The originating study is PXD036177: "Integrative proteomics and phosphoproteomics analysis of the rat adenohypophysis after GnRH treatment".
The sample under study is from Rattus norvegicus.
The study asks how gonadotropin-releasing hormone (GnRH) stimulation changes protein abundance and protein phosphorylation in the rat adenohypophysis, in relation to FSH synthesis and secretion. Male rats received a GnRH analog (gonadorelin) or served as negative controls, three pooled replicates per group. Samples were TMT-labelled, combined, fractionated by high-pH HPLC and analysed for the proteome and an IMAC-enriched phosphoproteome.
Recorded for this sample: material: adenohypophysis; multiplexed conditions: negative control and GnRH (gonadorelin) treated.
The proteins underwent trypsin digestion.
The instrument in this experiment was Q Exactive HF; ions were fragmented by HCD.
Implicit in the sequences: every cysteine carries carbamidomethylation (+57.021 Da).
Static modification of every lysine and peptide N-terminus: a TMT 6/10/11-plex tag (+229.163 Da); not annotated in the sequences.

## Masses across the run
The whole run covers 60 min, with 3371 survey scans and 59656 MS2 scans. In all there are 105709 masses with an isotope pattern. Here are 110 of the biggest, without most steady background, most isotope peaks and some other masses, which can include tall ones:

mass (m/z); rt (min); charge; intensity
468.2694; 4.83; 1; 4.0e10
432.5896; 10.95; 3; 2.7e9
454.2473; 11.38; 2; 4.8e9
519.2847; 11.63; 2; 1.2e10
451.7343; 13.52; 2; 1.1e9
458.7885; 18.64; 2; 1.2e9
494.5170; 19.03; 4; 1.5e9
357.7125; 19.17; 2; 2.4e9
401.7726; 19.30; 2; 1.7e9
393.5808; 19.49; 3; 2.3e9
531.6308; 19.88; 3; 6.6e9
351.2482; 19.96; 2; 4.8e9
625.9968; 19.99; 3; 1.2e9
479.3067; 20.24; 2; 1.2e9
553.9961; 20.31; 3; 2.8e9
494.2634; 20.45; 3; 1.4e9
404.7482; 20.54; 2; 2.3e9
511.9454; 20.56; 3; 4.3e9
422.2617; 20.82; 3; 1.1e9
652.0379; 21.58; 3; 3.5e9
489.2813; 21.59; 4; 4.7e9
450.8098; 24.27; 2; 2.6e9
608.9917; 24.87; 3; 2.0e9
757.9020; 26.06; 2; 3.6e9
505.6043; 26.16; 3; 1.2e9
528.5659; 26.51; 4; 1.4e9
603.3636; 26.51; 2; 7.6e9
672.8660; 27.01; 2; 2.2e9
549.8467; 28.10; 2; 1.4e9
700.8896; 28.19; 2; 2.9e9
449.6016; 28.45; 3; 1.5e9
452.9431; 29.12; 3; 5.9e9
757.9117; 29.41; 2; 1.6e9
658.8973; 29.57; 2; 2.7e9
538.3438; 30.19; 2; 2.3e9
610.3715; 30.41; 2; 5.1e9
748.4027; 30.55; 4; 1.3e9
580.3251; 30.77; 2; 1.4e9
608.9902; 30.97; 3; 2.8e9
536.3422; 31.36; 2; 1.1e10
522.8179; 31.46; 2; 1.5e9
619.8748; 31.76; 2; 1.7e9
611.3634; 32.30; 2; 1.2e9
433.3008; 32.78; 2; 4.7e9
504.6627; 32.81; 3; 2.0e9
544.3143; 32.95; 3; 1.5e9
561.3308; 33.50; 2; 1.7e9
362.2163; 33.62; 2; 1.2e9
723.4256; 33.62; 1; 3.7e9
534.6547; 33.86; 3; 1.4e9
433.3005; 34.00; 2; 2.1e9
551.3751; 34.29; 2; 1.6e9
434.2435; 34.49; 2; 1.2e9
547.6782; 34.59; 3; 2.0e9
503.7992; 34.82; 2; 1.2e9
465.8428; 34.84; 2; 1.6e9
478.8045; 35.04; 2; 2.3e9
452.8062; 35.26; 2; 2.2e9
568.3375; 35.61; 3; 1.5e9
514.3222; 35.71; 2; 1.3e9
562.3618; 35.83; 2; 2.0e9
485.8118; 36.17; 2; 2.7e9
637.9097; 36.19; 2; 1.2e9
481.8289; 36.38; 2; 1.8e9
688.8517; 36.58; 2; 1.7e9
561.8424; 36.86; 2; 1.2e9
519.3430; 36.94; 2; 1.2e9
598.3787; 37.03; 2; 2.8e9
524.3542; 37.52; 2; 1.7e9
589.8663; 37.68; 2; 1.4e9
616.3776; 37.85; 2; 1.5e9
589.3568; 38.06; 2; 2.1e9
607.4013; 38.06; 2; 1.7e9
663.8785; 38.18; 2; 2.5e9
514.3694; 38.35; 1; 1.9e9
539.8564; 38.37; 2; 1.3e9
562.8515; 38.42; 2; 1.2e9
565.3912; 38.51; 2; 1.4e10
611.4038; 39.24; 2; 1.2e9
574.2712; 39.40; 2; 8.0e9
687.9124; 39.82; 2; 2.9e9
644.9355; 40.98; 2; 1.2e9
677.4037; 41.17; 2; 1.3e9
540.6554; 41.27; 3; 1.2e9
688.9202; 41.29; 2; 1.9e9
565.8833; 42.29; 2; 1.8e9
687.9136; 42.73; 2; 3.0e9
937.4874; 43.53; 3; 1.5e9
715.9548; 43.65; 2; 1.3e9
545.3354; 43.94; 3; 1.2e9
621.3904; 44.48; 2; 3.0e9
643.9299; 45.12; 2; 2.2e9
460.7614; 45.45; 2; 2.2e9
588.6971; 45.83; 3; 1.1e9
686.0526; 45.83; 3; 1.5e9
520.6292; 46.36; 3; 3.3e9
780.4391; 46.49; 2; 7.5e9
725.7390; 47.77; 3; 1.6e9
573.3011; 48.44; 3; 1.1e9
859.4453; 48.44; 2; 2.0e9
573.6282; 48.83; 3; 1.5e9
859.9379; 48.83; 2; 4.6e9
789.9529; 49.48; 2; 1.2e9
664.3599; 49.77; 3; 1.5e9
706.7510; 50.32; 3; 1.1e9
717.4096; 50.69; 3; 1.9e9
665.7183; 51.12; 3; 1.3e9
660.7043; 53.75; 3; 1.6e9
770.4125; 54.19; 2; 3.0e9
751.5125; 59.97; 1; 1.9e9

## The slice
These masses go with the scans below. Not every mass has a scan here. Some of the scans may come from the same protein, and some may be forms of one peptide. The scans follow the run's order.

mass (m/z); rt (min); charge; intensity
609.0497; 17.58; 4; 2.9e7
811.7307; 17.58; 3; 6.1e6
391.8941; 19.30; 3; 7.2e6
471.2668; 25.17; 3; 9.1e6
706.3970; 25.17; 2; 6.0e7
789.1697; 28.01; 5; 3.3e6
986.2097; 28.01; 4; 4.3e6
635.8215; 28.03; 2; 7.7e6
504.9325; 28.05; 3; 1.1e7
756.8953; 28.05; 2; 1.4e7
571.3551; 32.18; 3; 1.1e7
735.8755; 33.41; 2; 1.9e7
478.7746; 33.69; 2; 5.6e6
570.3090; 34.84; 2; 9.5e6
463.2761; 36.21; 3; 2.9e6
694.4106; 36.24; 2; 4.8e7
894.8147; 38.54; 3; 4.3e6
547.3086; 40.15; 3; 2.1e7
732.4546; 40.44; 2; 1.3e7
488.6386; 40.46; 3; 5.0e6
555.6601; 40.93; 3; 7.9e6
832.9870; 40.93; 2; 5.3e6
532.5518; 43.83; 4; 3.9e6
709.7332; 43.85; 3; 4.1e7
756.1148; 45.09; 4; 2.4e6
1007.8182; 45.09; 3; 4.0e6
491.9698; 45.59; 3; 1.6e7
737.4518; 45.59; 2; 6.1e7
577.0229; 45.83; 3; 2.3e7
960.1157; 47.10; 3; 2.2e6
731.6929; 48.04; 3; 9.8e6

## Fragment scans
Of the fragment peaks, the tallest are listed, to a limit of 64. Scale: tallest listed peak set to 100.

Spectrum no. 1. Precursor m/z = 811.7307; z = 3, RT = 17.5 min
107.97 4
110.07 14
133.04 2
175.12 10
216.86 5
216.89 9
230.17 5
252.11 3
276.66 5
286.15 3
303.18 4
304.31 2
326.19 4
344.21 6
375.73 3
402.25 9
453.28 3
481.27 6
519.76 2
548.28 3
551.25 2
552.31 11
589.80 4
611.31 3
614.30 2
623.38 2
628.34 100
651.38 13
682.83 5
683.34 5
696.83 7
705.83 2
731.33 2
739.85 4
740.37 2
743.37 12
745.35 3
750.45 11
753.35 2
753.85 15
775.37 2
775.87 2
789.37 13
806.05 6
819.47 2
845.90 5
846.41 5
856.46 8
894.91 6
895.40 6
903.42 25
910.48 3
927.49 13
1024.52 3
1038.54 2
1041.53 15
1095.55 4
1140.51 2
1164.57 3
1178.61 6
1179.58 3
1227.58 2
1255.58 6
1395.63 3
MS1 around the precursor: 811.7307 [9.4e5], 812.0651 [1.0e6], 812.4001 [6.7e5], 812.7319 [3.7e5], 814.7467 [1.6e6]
Best match: NHAVVCQGCHNAIDPEVQR
Match probability: 0.99
Competing matches: none
Protein: Testin (Tes, Q2LAP6)
Labelled peaks:
628.34,y5
903.42,b14²⁺
753.85,b11²⁺
1041.53,y9
110.07,immonium H
651.38,b4
927.49,y8
789.37,b12²⁺
743.37,y6
552.31,b3
750.45,b5
175.12,y1
402.25,y3
856.46,y7
696.83,b10²⁺
481.27,b2
344.21,b1
1178.61,y10
806.05,prec-NH3³⁺
894.91,b14-NH3²⁺
1255.58,b9
846.41,b13²⁺ isotope
230.17,intact tag
276.66,b3²⁺
845.90,b13²⁺
1095.55,b8
303.18,y2
589.80,y10²⁺
326.19,b4²⁺
611.31,y5-NH3
910.48,b6
1395.63,y12
453.28,a2
745.35,b11-NH3²⁺
252.11,internal HN
375.73,b5²⁺
548.28,b8²⁺
286.15,y2-NH3
1024.52,y9-NH3
1038.54,b7
623.38,a4
133.04,immonium C(cam)
753.35,y13-H2O²⁺
519.76,b7²⁺

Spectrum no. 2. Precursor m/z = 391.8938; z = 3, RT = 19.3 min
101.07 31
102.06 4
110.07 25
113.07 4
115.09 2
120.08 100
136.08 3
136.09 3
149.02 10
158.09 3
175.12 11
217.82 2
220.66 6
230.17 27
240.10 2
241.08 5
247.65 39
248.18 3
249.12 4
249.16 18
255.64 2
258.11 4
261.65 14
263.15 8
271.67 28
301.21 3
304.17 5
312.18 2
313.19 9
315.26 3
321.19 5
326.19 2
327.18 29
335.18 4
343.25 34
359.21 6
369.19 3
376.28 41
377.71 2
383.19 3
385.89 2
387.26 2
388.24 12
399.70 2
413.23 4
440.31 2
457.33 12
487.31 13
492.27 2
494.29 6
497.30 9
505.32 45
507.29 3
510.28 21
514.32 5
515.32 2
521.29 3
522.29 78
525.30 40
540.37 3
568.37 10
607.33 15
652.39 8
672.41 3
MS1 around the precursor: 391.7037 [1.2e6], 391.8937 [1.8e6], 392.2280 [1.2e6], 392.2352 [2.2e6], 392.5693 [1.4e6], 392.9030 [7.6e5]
Best match: no reliable match

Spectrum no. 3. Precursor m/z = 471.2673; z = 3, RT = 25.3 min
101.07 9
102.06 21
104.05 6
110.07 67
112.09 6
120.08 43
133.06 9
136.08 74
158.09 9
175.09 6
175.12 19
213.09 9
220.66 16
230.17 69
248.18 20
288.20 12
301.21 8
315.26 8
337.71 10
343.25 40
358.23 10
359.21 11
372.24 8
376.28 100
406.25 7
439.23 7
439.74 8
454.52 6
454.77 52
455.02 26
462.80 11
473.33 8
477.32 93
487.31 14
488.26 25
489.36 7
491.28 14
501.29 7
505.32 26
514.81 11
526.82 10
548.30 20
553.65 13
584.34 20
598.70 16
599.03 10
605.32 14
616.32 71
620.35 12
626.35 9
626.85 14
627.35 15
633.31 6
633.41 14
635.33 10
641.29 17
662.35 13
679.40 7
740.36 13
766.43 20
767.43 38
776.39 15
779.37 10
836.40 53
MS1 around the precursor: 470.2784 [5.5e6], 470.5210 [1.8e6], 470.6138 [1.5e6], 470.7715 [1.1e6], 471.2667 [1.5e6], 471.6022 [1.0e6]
Best match: AAEDYGVTK
Match probability: 0.99
Competing matches: none
Protein: Transgelin (Tagln, P31232)
Labelled peaks:
376.28,y1
477.32,y2
136.08,immonium Y
616.32,b4
230.17,intact tag
836.40,b6
102.06,immonium E
633.41,y4
779.37,b5
372.24,b2
301.21,b1
501.29,b3

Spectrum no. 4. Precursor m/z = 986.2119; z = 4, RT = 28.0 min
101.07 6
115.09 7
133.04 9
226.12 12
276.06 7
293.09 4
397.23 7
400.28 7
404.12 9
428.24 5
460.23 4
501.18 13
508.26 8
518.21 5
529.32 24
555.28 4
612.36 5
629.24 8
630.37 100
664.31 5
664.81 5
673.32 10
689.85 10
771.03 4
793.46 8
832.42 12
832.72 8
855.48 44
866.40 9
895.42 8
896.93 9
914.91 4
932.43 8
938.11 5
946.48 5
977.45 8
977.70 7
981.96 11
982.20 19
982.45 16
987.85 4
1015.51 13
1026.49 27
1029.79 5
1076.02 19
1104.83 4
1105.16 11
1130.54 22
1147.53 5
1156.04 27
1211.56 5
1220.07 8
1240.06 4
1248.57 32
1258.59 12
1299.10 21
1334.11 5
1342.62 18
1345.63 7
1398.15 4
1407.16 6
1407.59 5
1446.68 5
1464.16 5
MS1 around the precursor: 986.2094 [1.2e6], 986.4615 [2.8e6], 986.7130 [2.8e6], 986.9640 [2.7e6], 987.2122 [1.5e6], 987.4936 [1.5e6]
Best match: GIETPQCDQSTGQCVCVEGVEGPRCDKCTR
Match probability: 0.99
Competing matches: none
Protein: Laminin subunit beta-1 (Lamb1, A0A8I5ZQ25)
Labelled peaks:
630.37,b4
855.48,b6
1248.57,y19²⁺
1026.49,y15²⁺
1156.04,y17²⁺
529.32,b3
1130.54,b8
1299.10,y20²⁺
982.20,prec-NH3⁴⁺ isotope
1076.02,y16²⁺
1342.62,y21²⁺
982.45,prec-NH3⁴⁺ 2nd isotope
1015.51,b7
501.18,internal PQCD
226.12,internal PQ
1258.59,b9
832.42,y12²⁺
981.96,prec-NH3⁴⁺
1105.16,y26³⁺ isotope
689.85,y9²⁺
866.40,y20³⁺
896.93,y13²⁺
404.12,internal QCD
133.04,immonium C(cam)
1220.07,y18²⁺
629.24,internal PQCDQ
793.46,y4
895.42,y21³⁺
832.72,y19³⁺
1345.63,b10
397.23,y4²⁺
276.06,internal CD
400.28,b2
101.07,immonium Q
938.11,y22³⁺
1211.56,y18-NH3²⁺
612.36,b4-H2O
1464.16,y23²⁺
946.48,y14²⁺
1029.79,y24³⁺
1334.11,y21-NH3²⁺
1147.53,y17-NH3²⁺
1446.68,b11
1240.06,y19-NH3²⁺
1398.15,y22-NH3²⁺
555.28,y12³⁺
1104.83,y26³⁺
771.03,y17³⁺
460.23,y9³⁺

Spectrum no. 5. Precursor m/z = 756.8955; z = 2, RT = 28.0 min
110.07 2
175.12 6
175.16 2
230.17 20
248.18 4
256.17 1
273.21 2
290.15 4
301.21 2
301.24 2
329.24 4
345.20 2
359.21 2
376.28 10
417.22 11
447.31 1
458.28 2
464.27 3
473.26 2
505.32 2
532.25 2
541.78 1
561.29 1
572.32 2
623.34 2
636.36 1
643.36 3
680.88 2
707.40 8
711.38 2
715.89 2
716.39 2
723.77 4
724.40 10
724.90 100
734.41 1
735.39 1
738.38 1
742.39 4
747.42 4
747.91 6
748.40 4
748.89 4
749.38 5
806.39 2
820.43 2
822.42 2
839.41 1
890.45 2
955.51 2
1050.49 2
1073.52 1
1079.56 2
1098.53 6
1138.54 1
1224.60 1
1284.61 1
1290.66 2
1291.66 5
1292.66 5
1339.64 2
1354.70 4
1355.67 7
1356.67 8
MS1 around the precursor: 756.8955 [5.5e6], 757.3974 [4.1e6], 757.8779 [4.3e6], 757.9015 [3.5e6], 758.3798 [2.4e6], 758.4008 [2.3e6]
Best match: EMAITDCSK
Match probability: 0.85
Competing matches: GM[Oxidation]GSLDAMEK (prob. 0.05)
Another sequence also explains some of the peaks.
Protein: Tetratricopeptide repeat domain 1 (Ttc1, A0ABK0LFF9)
Labelled peaks for the leading candidate:
230.17,intact tag
376.28,y1
1050.49,b7
623.34,y3
890.45,b6
359.21,b1
561.29,b3
839.41,y5

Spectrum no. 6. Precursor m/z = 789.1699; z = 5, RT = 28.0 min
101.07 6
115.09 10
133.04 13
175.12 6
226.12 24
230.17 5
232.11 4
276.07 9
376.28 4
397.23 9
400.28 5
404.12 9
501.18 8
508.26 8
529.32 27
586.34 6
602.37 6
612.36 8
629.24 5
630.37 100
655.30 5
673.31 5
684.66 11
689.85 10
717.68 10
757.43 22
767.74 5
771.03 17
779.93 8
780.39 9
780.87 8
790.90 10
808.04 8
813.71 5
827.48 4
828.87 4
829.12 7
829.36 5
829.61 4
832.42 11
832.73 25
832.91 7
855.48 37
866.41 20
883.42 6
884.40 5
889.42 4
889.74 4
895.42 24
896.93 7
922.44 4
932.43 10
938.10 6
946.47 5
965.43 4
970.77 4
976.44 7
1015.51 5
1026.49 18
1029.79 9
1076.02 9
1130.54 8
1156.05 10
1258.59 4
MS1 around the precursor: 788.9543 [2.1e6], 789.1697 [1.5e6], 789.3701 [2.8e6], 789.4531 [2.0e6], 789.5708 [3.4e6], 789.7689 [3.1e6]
The same neutral mass as scan 4, at another charge and at about the same time. Shared peaks include that scan's y16²⁺, y17²⁺, y17³⁺, y19³⁺, y20³⁺, y21³⁺, y22³⁺ and y24³⁺.
Best match: GIETPQCDQSTGQCVCVEGVEGPRCDKCTR
Match probability: 0.99
Competing matches: none
Protein: Laminin subunit beta-1 (Lamb1, A0A8I5ZQ25)
Labelled peaks:
630.37,b4
855.48,b6
529.32,b3
832.73,y19³⁺
226.12,internal PQ
895.42,y21³⁺
866.41,y20³⁺
1026.49,y15²⁺
771.03,y17³⁺
133.04,immonium C(cam)
832.42,y12²⁺
684.66,y15³⁺
1156.05,y17²⁺
717.68,y16³⁺
689.85,y9²⁺
276.07,internal CD
397.23,y4²⁺
1076.02,y16²⁺
404.12,internal QCD
1029.79,y24³⁺
612.36,b4-H2O
501.18,internal PQCD
1130.54,b8
896.93,y13²⁺
976.44,y23³⁺
602.37,a4
101.07,immonium Q
175.12,y1
938.10,y22³⁺
400.28,b2
946.47,y14²⁺
629.24,internal PQCDQ
1015.51,b7
813.71,y18³⁺
230.17,intact tag
1258.59,b9
827.48,a6

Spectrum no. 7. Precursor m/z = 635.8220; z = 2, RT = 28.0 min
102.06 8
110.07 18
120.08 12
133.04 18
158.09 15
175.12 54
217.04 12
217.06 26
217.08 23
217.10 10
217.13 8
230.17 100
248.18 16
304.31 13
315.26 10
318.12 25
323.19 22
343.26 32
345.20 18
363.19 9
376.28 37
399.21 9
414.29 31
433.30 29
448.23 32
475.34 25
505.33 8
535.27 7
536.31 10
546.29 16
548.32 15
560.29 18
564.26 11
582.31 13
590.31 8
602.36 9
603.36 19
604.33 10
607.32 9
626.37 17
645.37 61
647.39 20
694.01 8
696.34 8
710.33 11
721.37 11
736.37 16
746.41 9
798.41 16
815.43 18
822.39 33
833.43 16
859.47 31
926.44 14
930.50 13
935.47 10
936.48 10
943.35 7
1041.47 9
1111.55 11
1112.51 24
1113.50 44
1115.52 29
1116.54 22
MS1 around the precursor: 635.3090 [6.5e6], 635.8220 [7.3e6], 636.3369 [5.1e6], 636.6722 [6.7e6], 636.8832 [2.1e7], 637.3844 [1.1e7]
Best match: DVYESLCR
Match probability: 0.99
Competing matches: none
Protein: procollagen-proline 4-dioxygenase (P4ha2, A0A8I6ASK1)
Labelled peaks:
230.17,intact tag
175.12,y1
448.23,y3
318.12,y2-NH3
345.20,b1
133.04,immonium C(cam)
736.37,b4
158.09,y1-NH3
926.44,y7
936.48,b6
607.32,b3
102.06,immonium E
Another precursor seems to contribute: GCVVTSVESNPDGK (3+, m/z 636.34): y1 376.28, y2 433.30, b3 546.29, y3 548.32, y4 645.37, b5 746.41

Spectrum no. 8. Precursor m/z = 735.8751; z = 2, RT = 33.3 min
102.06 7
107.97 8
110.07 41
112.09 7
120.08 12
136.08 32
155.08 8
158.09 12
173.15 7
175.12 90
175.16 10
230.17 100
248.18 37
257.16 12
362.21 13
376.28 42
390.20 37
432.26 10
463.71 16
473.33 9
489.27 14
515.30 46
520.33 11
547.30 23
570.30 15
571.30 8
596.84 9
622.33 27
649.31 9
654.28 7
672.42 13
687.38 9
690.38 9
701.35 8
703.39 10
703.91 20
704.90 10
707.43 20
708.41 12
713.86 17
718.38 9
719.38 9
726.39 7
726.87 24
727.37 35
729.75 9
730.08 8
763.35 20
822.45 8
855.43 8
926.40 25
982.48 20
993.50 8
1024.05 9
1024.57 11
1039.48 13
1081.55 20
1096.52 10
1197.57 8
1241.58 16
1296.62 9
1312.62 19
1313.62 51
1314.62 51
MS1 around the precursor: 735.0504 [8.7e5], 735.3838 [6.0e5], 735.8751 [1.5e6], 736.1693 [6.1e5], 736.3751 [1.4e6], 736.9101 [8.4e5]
Best match: CVCNYLGTVR
Match probability: 0.99
Competing matches: none
Protein: Laminin subunit beta-1 (Lamb1, A0A8I5ZQ25)
Labelled peaks:
230.17,intact tag
175.12,y1
390.20,b1
727.37,prec-NH3²⁺
136.08,immonium Y
926.40,b5
726.87,prec-H2O²⁺
982.48,y8
1081.55,y9
763.35,b4
489.27,b2
362.21,a1
1039.48,b6
708.41,y6
158.09,y1-NH3
257.16,y2-NH3
1096.52,b7
432.26,y4
1296.62,b9
649.31,b3
822.45,y7
1197.57,b8
112.09,immonium R-NH3

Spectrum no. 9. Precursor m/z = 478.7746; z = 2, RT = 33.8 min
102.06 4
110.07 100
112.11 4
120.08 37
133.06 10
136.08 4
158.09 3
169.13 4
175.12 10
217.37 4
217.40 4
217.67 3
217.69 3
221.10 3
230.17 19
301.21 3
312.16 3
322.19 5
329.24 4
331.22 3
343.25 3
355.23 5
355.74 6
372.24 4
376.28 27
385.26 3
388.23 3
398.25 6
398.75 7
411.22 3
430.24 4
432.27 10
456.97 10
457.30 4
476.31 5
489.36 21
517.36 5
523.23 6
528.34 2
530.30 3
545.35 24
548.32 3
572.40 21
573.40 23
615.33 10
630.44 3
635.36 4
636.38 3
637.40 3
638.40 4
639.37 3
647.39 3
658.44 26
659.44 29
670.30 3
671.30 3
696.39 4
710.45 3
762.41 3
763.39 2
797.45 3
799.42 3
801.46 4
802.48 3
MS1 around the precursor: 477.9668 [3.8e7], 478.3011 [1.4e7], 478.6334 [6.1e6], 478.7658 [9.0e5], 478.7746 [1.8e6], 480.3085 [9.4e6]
Best match: no confident match

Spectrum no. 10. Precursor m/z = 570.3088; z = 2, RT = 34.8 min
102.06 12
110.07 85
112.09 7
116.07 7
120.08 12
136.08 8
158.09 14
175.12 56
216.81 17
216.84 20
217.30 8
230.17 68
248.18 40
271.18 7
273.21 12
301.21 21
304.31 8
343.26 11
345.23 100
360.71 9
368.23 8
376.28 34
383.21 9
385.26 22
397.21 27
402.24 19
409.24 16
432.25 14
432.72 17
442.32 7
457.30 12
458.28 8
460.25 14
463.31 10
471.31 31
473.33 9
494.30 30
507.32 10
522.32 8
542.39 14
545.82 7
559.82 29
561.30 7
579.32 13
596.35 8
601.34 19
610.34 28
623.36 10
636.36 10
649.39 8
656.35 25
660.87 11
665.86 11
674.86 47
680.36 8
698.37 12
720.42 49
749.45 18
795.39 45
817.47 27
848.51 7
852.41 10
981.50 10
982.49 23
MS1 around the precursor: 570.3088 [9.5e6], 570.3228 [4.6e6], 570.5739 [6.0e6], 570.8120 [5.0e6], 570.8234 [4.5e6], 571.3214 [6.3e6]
Best match: AMFTN[Deamidated]GLR
Match probability: 0.99
Competing matches: none
Protein: Kelch-like ECH-associated protein 1 (Keap1, P57790)
Labelled peaks:
345.23,y3
230.17,intact tag
175.12,y1
795.39,b5
301.21,b1
432.25,b2
460.25,y4
158.09,y1-NH3
579.32,b3
273.21,a1
120.08,immonium F
852.41,b6
680.36,b4
112.09,immonium R-NH3
271.18,y2-NH3
561.30,y5

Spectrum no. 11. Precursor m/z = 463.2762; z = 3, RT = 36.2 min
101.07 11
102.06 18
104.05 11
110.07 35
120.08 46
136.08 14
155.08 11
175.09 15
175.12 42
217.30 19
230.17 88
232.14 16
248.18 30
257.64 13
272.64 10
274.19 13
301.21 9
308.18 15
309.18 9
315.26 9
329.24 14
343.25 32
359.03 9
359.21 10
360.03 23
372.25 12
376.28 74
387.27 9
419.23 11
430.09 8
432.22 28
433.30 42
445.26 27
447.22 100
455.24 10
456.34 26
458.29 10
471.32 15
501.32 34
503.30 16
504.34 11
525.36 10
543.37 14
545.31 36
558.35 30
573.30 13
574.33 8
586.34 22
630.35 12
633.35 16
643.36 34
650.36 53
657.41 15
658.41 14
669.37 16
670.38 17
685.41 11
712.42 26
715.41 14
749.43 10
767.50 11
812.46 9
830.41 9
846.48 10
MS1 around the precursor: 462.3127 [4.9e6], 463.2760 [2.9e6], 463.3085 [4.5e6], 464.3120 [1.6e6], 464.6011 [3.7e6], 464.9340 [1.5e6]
Best match: IISNTENLVR
Match probability: 0.99
Competing matches: none
Protein: Phosphoserine aminotransferase (Psat1, A0A0G2KAC0)
Labelled peaks:
230.17,intact tag
175.12,y1
501.32,y4
343.25,b1
456.34,b2
102.06,immonium E
657.41,b4
543.37,b3
274.19,y2
630.35,y5
525.36,b3-H2O
315.26,a1
387.27,y3
Another precursor seems to contribute: GCPPVFNTLR (3+, m/z 463.92): b2 447.22, y4 503.30, y5 650.36, y6 749.43, y7 846.48

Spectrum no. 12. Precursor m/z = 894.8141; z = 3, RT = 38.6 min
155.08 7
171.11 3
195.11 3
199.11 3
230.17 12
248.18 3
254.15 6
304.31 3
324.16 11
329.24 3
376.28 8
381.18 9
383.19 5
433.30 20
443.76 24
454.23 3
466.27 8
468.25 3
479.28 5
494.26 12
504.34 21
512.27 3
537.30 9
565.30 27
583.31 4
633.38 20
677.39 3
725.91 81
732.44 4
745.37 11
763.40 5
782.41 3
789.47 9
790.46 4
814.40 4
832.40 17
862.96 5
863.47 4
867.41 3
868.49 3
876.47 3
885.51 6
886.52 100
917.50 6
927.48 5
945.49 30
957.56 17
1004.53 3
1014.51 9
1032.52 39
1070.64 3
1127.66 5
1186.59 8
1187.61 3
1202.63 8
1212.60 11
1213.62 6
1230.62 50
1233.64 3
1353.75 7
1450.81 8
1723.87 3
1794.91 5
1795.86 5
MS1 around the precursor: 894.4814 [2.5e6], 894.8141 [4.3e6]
Best match: SQGGGESISPTPPEGLAPGVEAGK as its M+2 isotope
Match probability: 0.99
Competing matches: none
Protein: Active breakpoint cluster region-related protein (Abr, A0A0G2JTR4)
Labelled peaks:
886.52,y7
725.91,y13²⁺
1230.62,b11
1032.52,b9
945.49,b8
565.30,internal PPEGLA
443.76,y7²⁺
504.34,y3
633.38,y4
433.30,y2
832.40,b7
957.56,y8
230.17,intact tag
494.26,internal PPEGL
745.37,b6
1212.60,b11-H2O
324.16,internal PPE
789.47,y6
381.18,internal PPEG
1014.51,b9-H2O
1202.63,a11
376.28,y1
1450.81,y13
1353.75,y12
155.08,internal PG
254.15,internal PGV
927.48,b8-H2O
383.19,internal SPTP
479.28,y8²⁺
1794.91,b17
1127.66,y10
732.44,y5
814.40,b7-H2O
677.39,y12²⁺
1070.64,y9
1723.87,b16
195.11,internal PP
171.11,internal GL
454.23,internal PGVEA
199.11,internal PT

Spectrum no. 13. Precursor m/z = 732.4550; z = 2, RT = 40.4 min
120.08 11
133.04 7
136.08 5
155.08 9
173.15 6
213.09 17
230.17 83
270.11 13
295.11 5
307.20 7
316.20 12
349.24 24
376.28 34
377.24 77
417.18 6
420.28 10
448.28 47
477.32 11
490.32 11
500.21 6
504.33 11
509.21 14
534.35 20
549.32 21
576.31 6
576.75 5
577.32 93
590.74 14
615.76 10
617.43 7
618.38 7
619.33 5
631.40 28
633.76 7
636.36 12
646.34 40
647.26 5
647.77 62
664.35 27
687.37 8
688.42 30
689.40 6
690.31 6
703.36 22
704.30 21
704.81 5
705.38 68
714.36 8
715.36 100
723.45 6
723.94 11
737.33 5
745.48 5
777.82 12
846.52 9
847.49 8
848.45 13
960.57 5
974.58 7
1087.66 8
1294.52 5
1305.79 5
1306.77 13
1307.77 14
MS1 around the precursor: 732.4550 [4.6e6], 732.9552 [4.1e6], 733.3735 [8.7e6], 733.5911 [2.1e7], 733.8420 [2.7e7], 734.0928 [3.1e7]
Best match: FLQTQLQK
Match probability: 0.99
Competing matches: none
Protein: Kelch-like ECH-associated protein 1 (Keap1, P57790)
Labelled peaks:
230.17,intact tag
377.24,b1
376.28,y1
349.24,a1
504.33,y2
723.94,prec-NH3²⁺
120.08,immonium F
490.32,b2
846.52,y5
847.49,b5
1087.66,y7
618.38,b3
974.58,y6
723.45,prec-H2O²⁺
960.57,b6
745.48,y4

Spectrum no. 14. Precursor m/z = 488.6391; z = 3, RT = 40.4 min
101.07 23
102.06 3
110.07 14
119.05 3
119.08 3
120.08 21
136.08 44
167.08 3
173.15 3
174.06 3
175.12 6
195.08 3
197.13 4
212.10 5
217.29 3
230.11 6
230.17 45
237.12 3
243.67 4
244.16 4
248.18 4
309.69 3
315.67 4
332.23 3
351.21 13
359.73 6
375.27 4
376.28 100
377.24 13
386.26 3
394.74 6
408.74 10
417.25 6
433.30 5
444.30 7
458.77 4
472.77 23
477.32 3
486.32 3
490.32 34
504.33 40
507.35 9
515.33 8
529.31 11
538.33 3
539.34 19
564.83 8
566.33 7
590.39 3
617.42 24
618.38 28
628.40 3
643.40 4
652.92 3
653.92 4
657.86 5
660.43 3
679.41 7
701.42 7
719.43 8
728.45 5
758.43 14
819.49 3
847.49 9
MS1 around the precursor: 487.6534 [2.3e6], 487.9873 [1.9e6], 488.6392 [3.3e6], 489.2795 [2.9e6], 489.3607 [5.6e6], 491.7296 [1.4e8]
The same neutral mass as scan 13, in a different charge state and at about the same time. The peaks in common include scan 13's b1, b2, b3, b5, y1 and y2.
Best match: FLQTQLQK
Match probability: 0.99
Competing matches: none
Protein: Kelch-like ECH-associated protein 1 (Keap1, P57790)
Labelled peaks:
376.28,y1
230.17,intact tag
504.33,y2
490.32,b2
618.38,b3
617.42,y3
101.07,immonium Q
120.08,immonium F
377.24,b1
847.49,b5
719.43,b4
701.42,b4-H2O
230.11,internal QT
212.10,internal QT-H2O
728.45,y4-NH3
244.16,y2-NH3²⁺
486.32,y2-H2O
590.39,a3
819.49,a5

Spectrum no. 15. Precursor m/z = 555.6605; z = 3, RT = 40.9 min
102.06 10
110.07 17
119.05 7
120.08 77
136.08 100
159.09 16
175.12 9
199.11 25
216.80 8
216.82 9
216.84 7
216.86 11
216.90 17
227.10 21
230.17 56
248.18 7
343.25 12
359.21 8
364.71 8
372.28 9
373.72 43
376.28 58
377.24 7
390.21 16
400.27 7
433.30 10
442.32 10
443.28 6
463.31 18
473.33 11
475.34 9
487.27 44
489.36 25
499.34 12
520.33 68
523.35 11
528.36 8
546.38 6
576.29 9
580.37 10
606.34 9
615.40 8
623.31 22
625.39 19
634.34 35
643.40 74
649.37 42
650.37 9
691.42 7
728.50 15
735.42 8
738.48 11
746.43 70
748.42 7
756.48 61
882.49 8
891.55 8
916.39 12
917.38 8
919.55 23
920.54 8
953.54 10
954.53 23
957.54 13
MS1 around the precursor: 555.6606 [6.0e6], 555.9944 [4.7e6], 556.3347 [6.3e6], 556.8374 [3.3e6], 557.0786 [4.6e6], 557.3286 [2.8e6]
Best match: LVNSLYPEGSK
Match probability: 0.99
Competing matches: none
Protein: Transgelin (Tagln, P31232)
Labelled peaks:
136.08,immonium Y
643.40,b4
746.43,y5
520.33,y3
756.48,b5
376.28,y1
230.17,intact tag
373.72,y5²⁺
649.37,y4
199.11,internal PE-CO
919.55,b6
227.10,internal PE
625.39,b4-H2O
463.31,y2
343.25,b1
738.48,b5-H2O
442.32,b2
102.06,immonium E
364.71,y5-H2O²⁺
891.55,a6

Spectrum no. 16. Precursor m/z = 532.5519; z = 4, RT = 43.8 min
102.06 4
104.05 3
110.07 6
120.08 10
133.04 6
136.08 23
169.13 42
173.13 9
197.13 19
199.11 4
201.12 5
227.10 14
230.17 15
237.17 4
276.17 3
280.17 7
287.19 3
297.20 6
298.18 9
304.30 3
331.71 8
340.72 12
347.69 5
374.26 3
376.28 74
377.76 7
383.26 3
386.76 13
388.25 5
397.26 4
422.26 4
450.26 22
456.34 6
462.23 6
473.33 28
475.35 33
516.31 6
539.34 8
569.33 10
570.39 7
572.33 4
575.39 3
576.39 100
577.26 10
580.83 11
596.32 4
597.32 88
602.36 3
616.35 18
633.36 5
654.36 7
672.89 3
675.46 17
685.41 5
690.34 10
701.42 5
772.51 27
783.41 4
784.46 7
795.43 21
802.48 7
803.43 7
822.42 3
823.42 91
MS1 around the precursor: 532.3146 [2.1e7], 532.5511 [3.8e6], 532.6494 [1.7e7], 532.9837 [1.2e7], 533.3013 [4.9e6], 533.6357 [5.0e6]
Best match: TDKLDEALEDYK
Match probability: 0.99
Competing matches: none
Protein: Tetratricopeptide repeat domain 1 (Ttc1, A0ABK0LFF9)
Labelled peaks:
376.28,y1
136.08,immonium Y
616.35,b7²⁺
230.17,intact tag
580.83,b6²⁺
539.34,y2
654.36,y3
516.31,b5²⁺
783.41,y4
102.06,immonium E
672.89,b8²⁺
Another precursor seems to contribute: GYFPEPVTVK (3+, m/z 532.32): b2 450.26, y2 475.35, y3 576.39, b3 597.32, y4 675.46, y5 772.51, b5 823.42

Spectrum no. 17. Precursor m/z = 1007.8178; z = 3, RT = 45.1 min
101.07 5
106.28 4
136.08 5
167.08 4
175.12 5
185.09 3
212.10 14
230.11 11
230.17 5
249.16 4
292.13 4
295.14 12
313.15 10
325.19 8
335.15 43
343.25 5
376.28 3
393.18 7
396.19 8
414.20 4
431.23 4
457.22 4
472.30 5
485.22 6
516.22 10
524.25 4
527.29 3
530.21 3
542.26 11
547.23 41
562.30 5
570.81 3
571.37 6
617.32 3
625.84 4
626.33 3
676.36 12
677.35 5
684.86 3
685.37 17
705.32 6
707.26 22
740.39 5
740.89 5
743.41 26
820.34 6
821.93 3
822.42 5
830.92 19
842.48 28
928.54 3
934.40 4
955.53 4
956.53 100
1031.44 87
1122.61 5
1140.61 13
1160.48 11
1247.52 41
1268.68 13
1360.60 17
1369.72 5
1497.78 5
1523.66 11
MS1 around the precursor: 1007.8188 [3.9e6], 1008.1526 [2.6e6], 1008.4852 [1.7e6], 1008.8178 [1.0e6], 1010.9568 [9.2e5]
Best match: IEVGDVNPSQTQYISEPNLCPDCR as its M+1 isotope
Match probability: 0.99
Competing matches: none
Protein: Ubiquitin carboxyl-terminal hydrolase 48 (Usp48, Q76LT8)
Labelled peaks:
956.53,b7
1031.44,y8
335.15,y2
1247.52,y10
547.23,y4
842.48,b6
743.41,b5
707.26,y5
1360.60,y11
212.10,internal NP
1268.68,b10
1140.61,b9
295.14,internal PSQ-H2O
1523.66,y12
1160.48,y9
230.11,internal QT
542.26,internal PSQTQ
313.15,internal PSQ
516.22,y8²⁺
325.19,internal PNL
393.18,internal TQY
705.32,internal PSQTQY
820.34,y6
485.22,internal PNLC
1369.72,b11
136.08,immonium Y
1497.78,b12
472.30,b2
101.07,immonium Q
230.17,intact tag
1122.61,b9-H2O
343.25,b1
175.12,y1
414.20,internal PSQT
167.08,internal PS-H2O
292.13,internal QY
185.09,internal PS
530.21,y4-NH3

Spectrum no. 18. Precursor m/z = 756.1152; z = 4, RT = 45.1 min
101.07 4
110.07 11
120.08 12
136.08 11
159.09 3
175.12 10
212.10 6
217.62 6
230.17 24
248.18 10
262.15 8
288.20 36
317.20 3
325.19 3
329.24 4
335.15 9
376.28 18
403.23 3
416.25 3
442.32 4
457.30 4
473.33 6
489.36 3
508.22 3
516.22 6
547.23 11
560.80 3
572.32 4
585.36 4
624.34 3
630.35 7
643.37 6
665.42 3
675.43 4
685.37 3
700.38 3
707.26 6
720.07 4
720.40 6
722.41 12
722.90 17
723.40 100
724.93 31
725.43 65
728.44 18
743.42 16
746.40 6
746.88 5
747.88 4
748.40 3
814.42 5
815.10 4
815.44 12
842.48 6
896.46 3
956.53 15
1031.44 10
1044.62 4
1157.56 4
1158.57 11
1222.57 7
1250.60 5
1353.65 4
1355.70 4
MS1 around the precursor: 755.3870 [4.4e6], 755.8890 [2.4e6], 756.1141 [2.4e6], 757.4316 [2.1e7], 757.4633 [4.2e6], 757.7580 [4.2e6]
Best match: IEVGDVNPSQTQYISEPNLCPDCR as its M+1 isotope
Match probability: 0.90
Competing matches: none
Protein: Ubiquitin carboxyl-terminal hydrolase 48 (Usp48, Q76LT8)
Labelled peaks:
230.17,intact tag
743.42,b5
956.53,b7
547.23,y4
136.08,immonium Y
1031.44,y8
175.12,y1
335.15,y2
842.48,b6
516.22,y8²⁺
707.26,y5
101.07,immonium Q

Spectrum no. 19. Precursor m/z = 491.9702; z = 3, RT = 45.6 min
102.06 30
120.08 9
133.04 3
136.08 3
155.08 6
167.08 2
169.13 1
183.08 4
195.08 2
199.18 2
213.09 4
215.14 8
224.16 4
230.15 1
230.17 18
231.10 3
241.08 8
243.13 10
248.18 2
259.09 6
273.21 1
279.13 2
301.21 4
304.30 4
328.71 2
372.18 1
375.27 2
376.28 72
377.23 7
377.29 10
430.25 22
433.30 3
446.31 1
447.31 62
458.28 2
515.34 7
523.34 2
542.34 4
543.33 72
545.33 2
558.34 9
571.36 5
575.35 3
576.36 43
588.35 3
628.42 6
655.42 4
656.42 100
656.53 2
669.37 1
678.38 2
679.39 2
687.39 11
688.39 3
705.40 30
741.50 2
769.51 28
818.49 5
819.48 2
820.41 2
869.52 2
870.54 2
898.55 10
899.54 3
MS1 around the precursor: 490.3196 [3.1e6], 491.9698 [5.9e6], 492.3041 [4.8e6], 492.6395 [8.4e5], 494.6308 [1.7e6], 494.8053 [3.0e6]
Best match: AELLLEEAK
Match probability: 0.99
Competing matches: none
Protein: Laminin subunit beta-1 (Lamb1, A0A8I5ZQ25)
Labelled peaks:
656.42,b4
376.28,y1
543.33,b3
447.31,y2
576.36,y3
705.40,y4
102.06,immonium E
769.51,b5
430.25,b2
230.17,intact tag
687.39,y4-H2O
243.13,internal EL
898.55,b6
558.34,y3-H2O
215.14,internal EL-CO
241.08,internal EE-H2O
515.34,a3
628.42,a4
259.09,internal EE
818.49,y5
301.21,b1
224.16,y2²⁺
231.10,internal EE-CO
372.18,internal LEE
273.21,a1

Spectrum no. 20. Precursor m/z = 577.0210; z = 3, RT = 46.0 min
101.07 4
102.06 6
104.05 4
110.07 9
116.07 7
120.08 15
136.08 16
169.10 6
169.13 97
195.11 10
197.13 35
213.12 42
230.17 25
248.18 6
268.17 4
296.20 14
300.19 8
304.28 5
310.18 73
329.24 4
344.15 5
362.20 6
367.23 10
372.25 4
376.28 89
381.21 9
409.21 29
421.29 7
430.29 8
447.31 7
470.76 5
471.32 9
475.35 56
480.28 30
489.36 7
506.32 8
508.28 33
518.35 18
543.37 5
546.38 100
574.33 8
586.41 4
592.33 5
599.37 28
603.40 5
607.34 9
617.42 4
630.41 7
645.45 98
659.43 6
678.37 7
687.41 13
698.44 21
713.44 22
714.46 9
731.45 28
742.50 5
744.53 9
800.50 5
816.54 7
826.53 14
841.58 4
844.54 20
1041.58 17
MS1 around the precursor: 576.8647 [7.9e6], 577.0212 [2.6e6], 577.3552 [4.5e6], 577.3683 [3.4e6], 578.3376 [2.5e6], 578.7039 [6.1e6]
Best match: NVMILTNPVAAK
Match probability: 0.85
Competing matches: none
Protein: Testin (Tes, Q2LAP6)
Labelled peaks:
376.28,y1
230.17,intact tag
518.35,y3
687.41,b4
430.29,y2-NH3
574.33,b3
447.31,y2
800.50,b5
617.42,y4
104.05,immonium M
Another precursor seems to contribute: VTISTLPPP (2+, m/z 577.36): y1 116.07, y2 213.12, y3 310.18, b3 543.37, b4 630.41, b5 731.45, b6 844.54

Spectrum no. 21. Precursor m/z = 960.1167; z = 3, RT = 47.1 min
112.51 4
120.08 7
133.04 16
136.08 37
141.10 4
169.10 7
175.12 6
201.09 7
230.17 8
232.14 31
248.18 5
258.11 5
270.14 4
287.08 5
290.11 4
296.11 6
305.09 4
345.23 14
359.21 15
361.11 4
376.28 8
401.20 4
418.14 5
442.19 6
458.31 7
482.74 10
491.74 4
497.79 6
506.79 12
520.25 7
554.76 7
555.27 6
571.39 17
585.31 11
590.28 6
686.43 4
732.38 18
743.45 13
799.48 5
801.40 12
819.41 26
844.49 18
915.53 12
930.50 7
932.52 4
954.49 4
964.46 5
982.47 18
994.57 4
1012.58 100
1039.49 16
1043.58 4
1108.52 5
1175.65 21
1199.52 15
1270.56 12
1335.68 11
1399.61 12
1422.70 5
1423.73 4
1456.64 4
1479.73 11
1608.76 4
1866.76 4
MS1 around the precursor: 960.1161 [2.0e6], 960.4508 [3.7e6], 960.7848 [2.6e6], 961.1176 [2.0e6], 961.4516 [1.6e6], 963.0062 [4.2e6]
Best match: EPEFSYGCAEGSCYPATGDLLIGR
Match probability: 0.99
Competing matches: none
Protein: Laminin subunit beta-1 (Lamb1, A0A8I5ZQ25)
Labelled peaks:
1012.58,y10
136.08,immonium Y
232.14,y2
819.41,b5
1175.65,y11
982.47,b6
844.49,y8
732.38,b4
571.39,y5
1039.49,b7
133.04,immonium C(cam)
359.21,b1
1199.52,b8
345.23,y3
743.45,y7
1399.61,b10
506.79,y10²⁺
1270.56,b9
801.40,b5-H2O
915.53,y9
585.31,b3
1479.73,y14
1335.68,y12
230.17,intact tag
120.08,immonium F
201.09,internal AE
458.31,y4
169.10,internal PA
175.12,y1
497.79,y10-H2O²⁺
442.19,internal PATGD
1422.70,y13
418.14,internal GCAE
964.46,b6-H2O
287.08,internal GSC-H2O
258.11,internal AEG
1456.64,b11
1608.76,y15
141.10,internal PA-CO
994.57,y10-H2O
686.43,y6
270.14,internal PAT
305.09,internal GSC
1866.76,b14

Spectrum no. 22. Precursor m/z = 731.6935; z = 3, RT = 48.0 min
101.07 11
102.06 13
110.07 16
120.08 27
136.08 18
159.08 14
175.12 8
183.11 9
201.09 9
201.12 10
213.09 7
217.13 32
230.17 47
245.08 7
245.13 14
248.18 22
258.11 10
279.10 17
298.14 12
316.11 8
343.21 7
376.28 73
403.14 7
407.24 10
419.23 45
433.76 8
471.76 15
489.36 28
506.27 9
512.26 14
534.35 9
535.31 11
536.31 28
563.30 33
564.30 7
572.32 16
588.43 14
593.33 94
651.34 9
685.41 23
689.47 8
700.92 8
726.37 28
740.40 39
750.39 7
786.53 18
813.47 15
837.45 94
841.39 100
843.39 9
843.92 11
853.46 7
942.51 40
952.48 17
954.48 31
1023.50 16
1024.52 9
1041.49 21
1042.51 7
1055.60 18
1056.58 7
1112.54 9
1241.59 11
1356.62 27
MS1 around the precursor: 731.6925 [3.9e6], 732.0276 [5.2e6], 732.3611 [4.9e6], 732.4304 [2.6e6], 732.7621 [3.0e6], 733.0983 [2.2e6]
Best match: EGFYDLSAEDPFGCK
Match probability: 0.99
Competing matches: none
Protein: Laminin subunit beta-1 (Lamb1, A0A8I5ZQ25)
Labelled peaks:
841.39,b5
837.45,y5
593.33,y3
376.28,y1
230.17,intact tag
419.23,y5²⁺
740.40,y4
563.30,b3
217.13,internal PF-CO
954.48,b6
536.31,y2
726.37,b4
120.08,immonium F
1356.62,b10
136.08,immonium Y
279.10,internal YD
952.48,y6
1023.50,b7-H2O
159.08,internal SA
245.13,internal PF
102.06,immonium E
1241.59,b9
535.31,a3
201.12,internal LS
183.11,internal LS-H2O
201.09,internal AE
1112.54,b8
316.11,internal AED
213.09,internal DP
403.14,internal SAED
245.08,internal ED

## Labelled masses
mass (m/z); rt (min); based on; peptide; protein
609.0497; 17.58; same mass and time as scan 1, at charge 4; NHAVVCQGCHNAIDPEVQR; Tes
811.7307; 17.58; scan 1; NHAVVCQGCHNAIDPEVQR; Tes
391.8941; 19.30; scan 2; unknown; -
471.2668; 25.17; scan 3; AAEDYGVTK; Tagln
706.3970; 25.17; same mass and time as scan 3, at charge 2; AAEDYGVTK; Tagln
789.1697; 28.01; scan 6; GIETPQCDQSTGQCVCVEGVEGPRCDKCTR; Lamb1
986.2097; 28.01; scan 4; GIETPQCDQSTGQCVCVEGVEGPRCDKCTR; Lamb1
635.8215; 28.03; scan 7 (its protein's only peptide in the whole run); DVYESLCR; P4ha2 (rests on one peptide)
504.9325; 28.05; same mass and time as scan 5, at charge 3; EMAITDCSK; Ttc1
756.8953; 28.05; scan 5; EMAITDCSK; Ttc1
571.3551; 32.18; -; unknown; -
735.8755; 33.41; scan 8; CVCNYLGTVR; Lamb1
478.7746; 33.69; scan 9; unknown; -
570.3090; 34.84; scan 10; AMFTN[Deamidated]GLR; Keap1
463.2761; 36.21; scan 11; IISNTENLVR; Psat1
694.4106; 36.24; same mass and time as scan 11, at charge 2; IISNTENLVR; Psat1
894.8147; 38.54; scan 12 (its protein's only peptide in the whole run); SQGGGESISPTPPEGLAPGVEAGK as its M+2 isotope; Abr (rests on one peptide)
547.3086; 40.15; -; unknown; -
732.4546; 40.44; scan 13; FLQTQLQK; Keap1
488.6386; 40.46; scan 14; FLQTQLQK; Keap1
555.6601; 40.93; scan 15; LVNSLYPEGSK; Tagln
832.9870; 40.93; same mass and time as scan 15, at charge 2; LVNSLYPEGSK; Tagln
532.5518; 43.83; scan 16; TDKLDEALEDYK; Ttc1
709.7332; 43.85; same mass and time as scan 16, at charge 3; TDKLDEALEDYK; Ttc1
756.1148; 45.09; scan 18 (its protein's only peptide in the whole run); IEVGDVNPSQTQYISEPNLCPDCR as its M+1 isotope; Usp48 (rests on one peptide)
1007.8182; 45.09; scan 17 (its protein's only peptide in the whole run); IEVGDVNPSQTQYISEPNLCPDCR as its M+1 isotope; Usp48 (rests on one peptide)
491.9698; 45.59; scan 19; AELLLEEAK; Lamb1
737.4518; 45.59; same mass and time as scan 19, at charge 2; AELLLEEAK; Lamb1
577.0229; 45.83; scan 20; NVMILTNPVAAK; Tes
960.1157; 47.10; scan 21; EPEFSYGCAEGSCYPATGDLLIGR; Lamb1
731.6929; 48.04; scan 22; EGFYDLSAEDPFGCK; Lamb1

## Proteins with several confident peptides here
- Scans 1 and 20: 2 peptides of Testin (Tes, Q2LAP6). These scans cover residues 90-101 and 354-372 of its 419 residues.
- Scans 3 and 15: 2 peptides of Transgelin (Tagln, P31232). These scans cover residues 65-75 and 100-108 of its 201 residues.
- Scans 4, 6, 8, 19, 21 and 22: 5 peptides of Laminin subunit beta-1 (Lamb1, A0A8I5ZQ25). These scans cover residues 71-94, 490-504, 1076-1085, 1186-1215 and 1619-1627 of its 1834 residues.
- Scans 5 and 16: 2 peptides of Tetratricopeptide repeat domain 1 (Ttc1, A0ABK0LFF9). These scans cover residues 172-180 and 202-213 of its 323 residues.
- Scans 10, 13 and 14: 2 peptides of Kelch-like ECH-associated protein 1 (Keap1, P57790). These scans cover residues 109-116 and 280-287 of its 624 residues.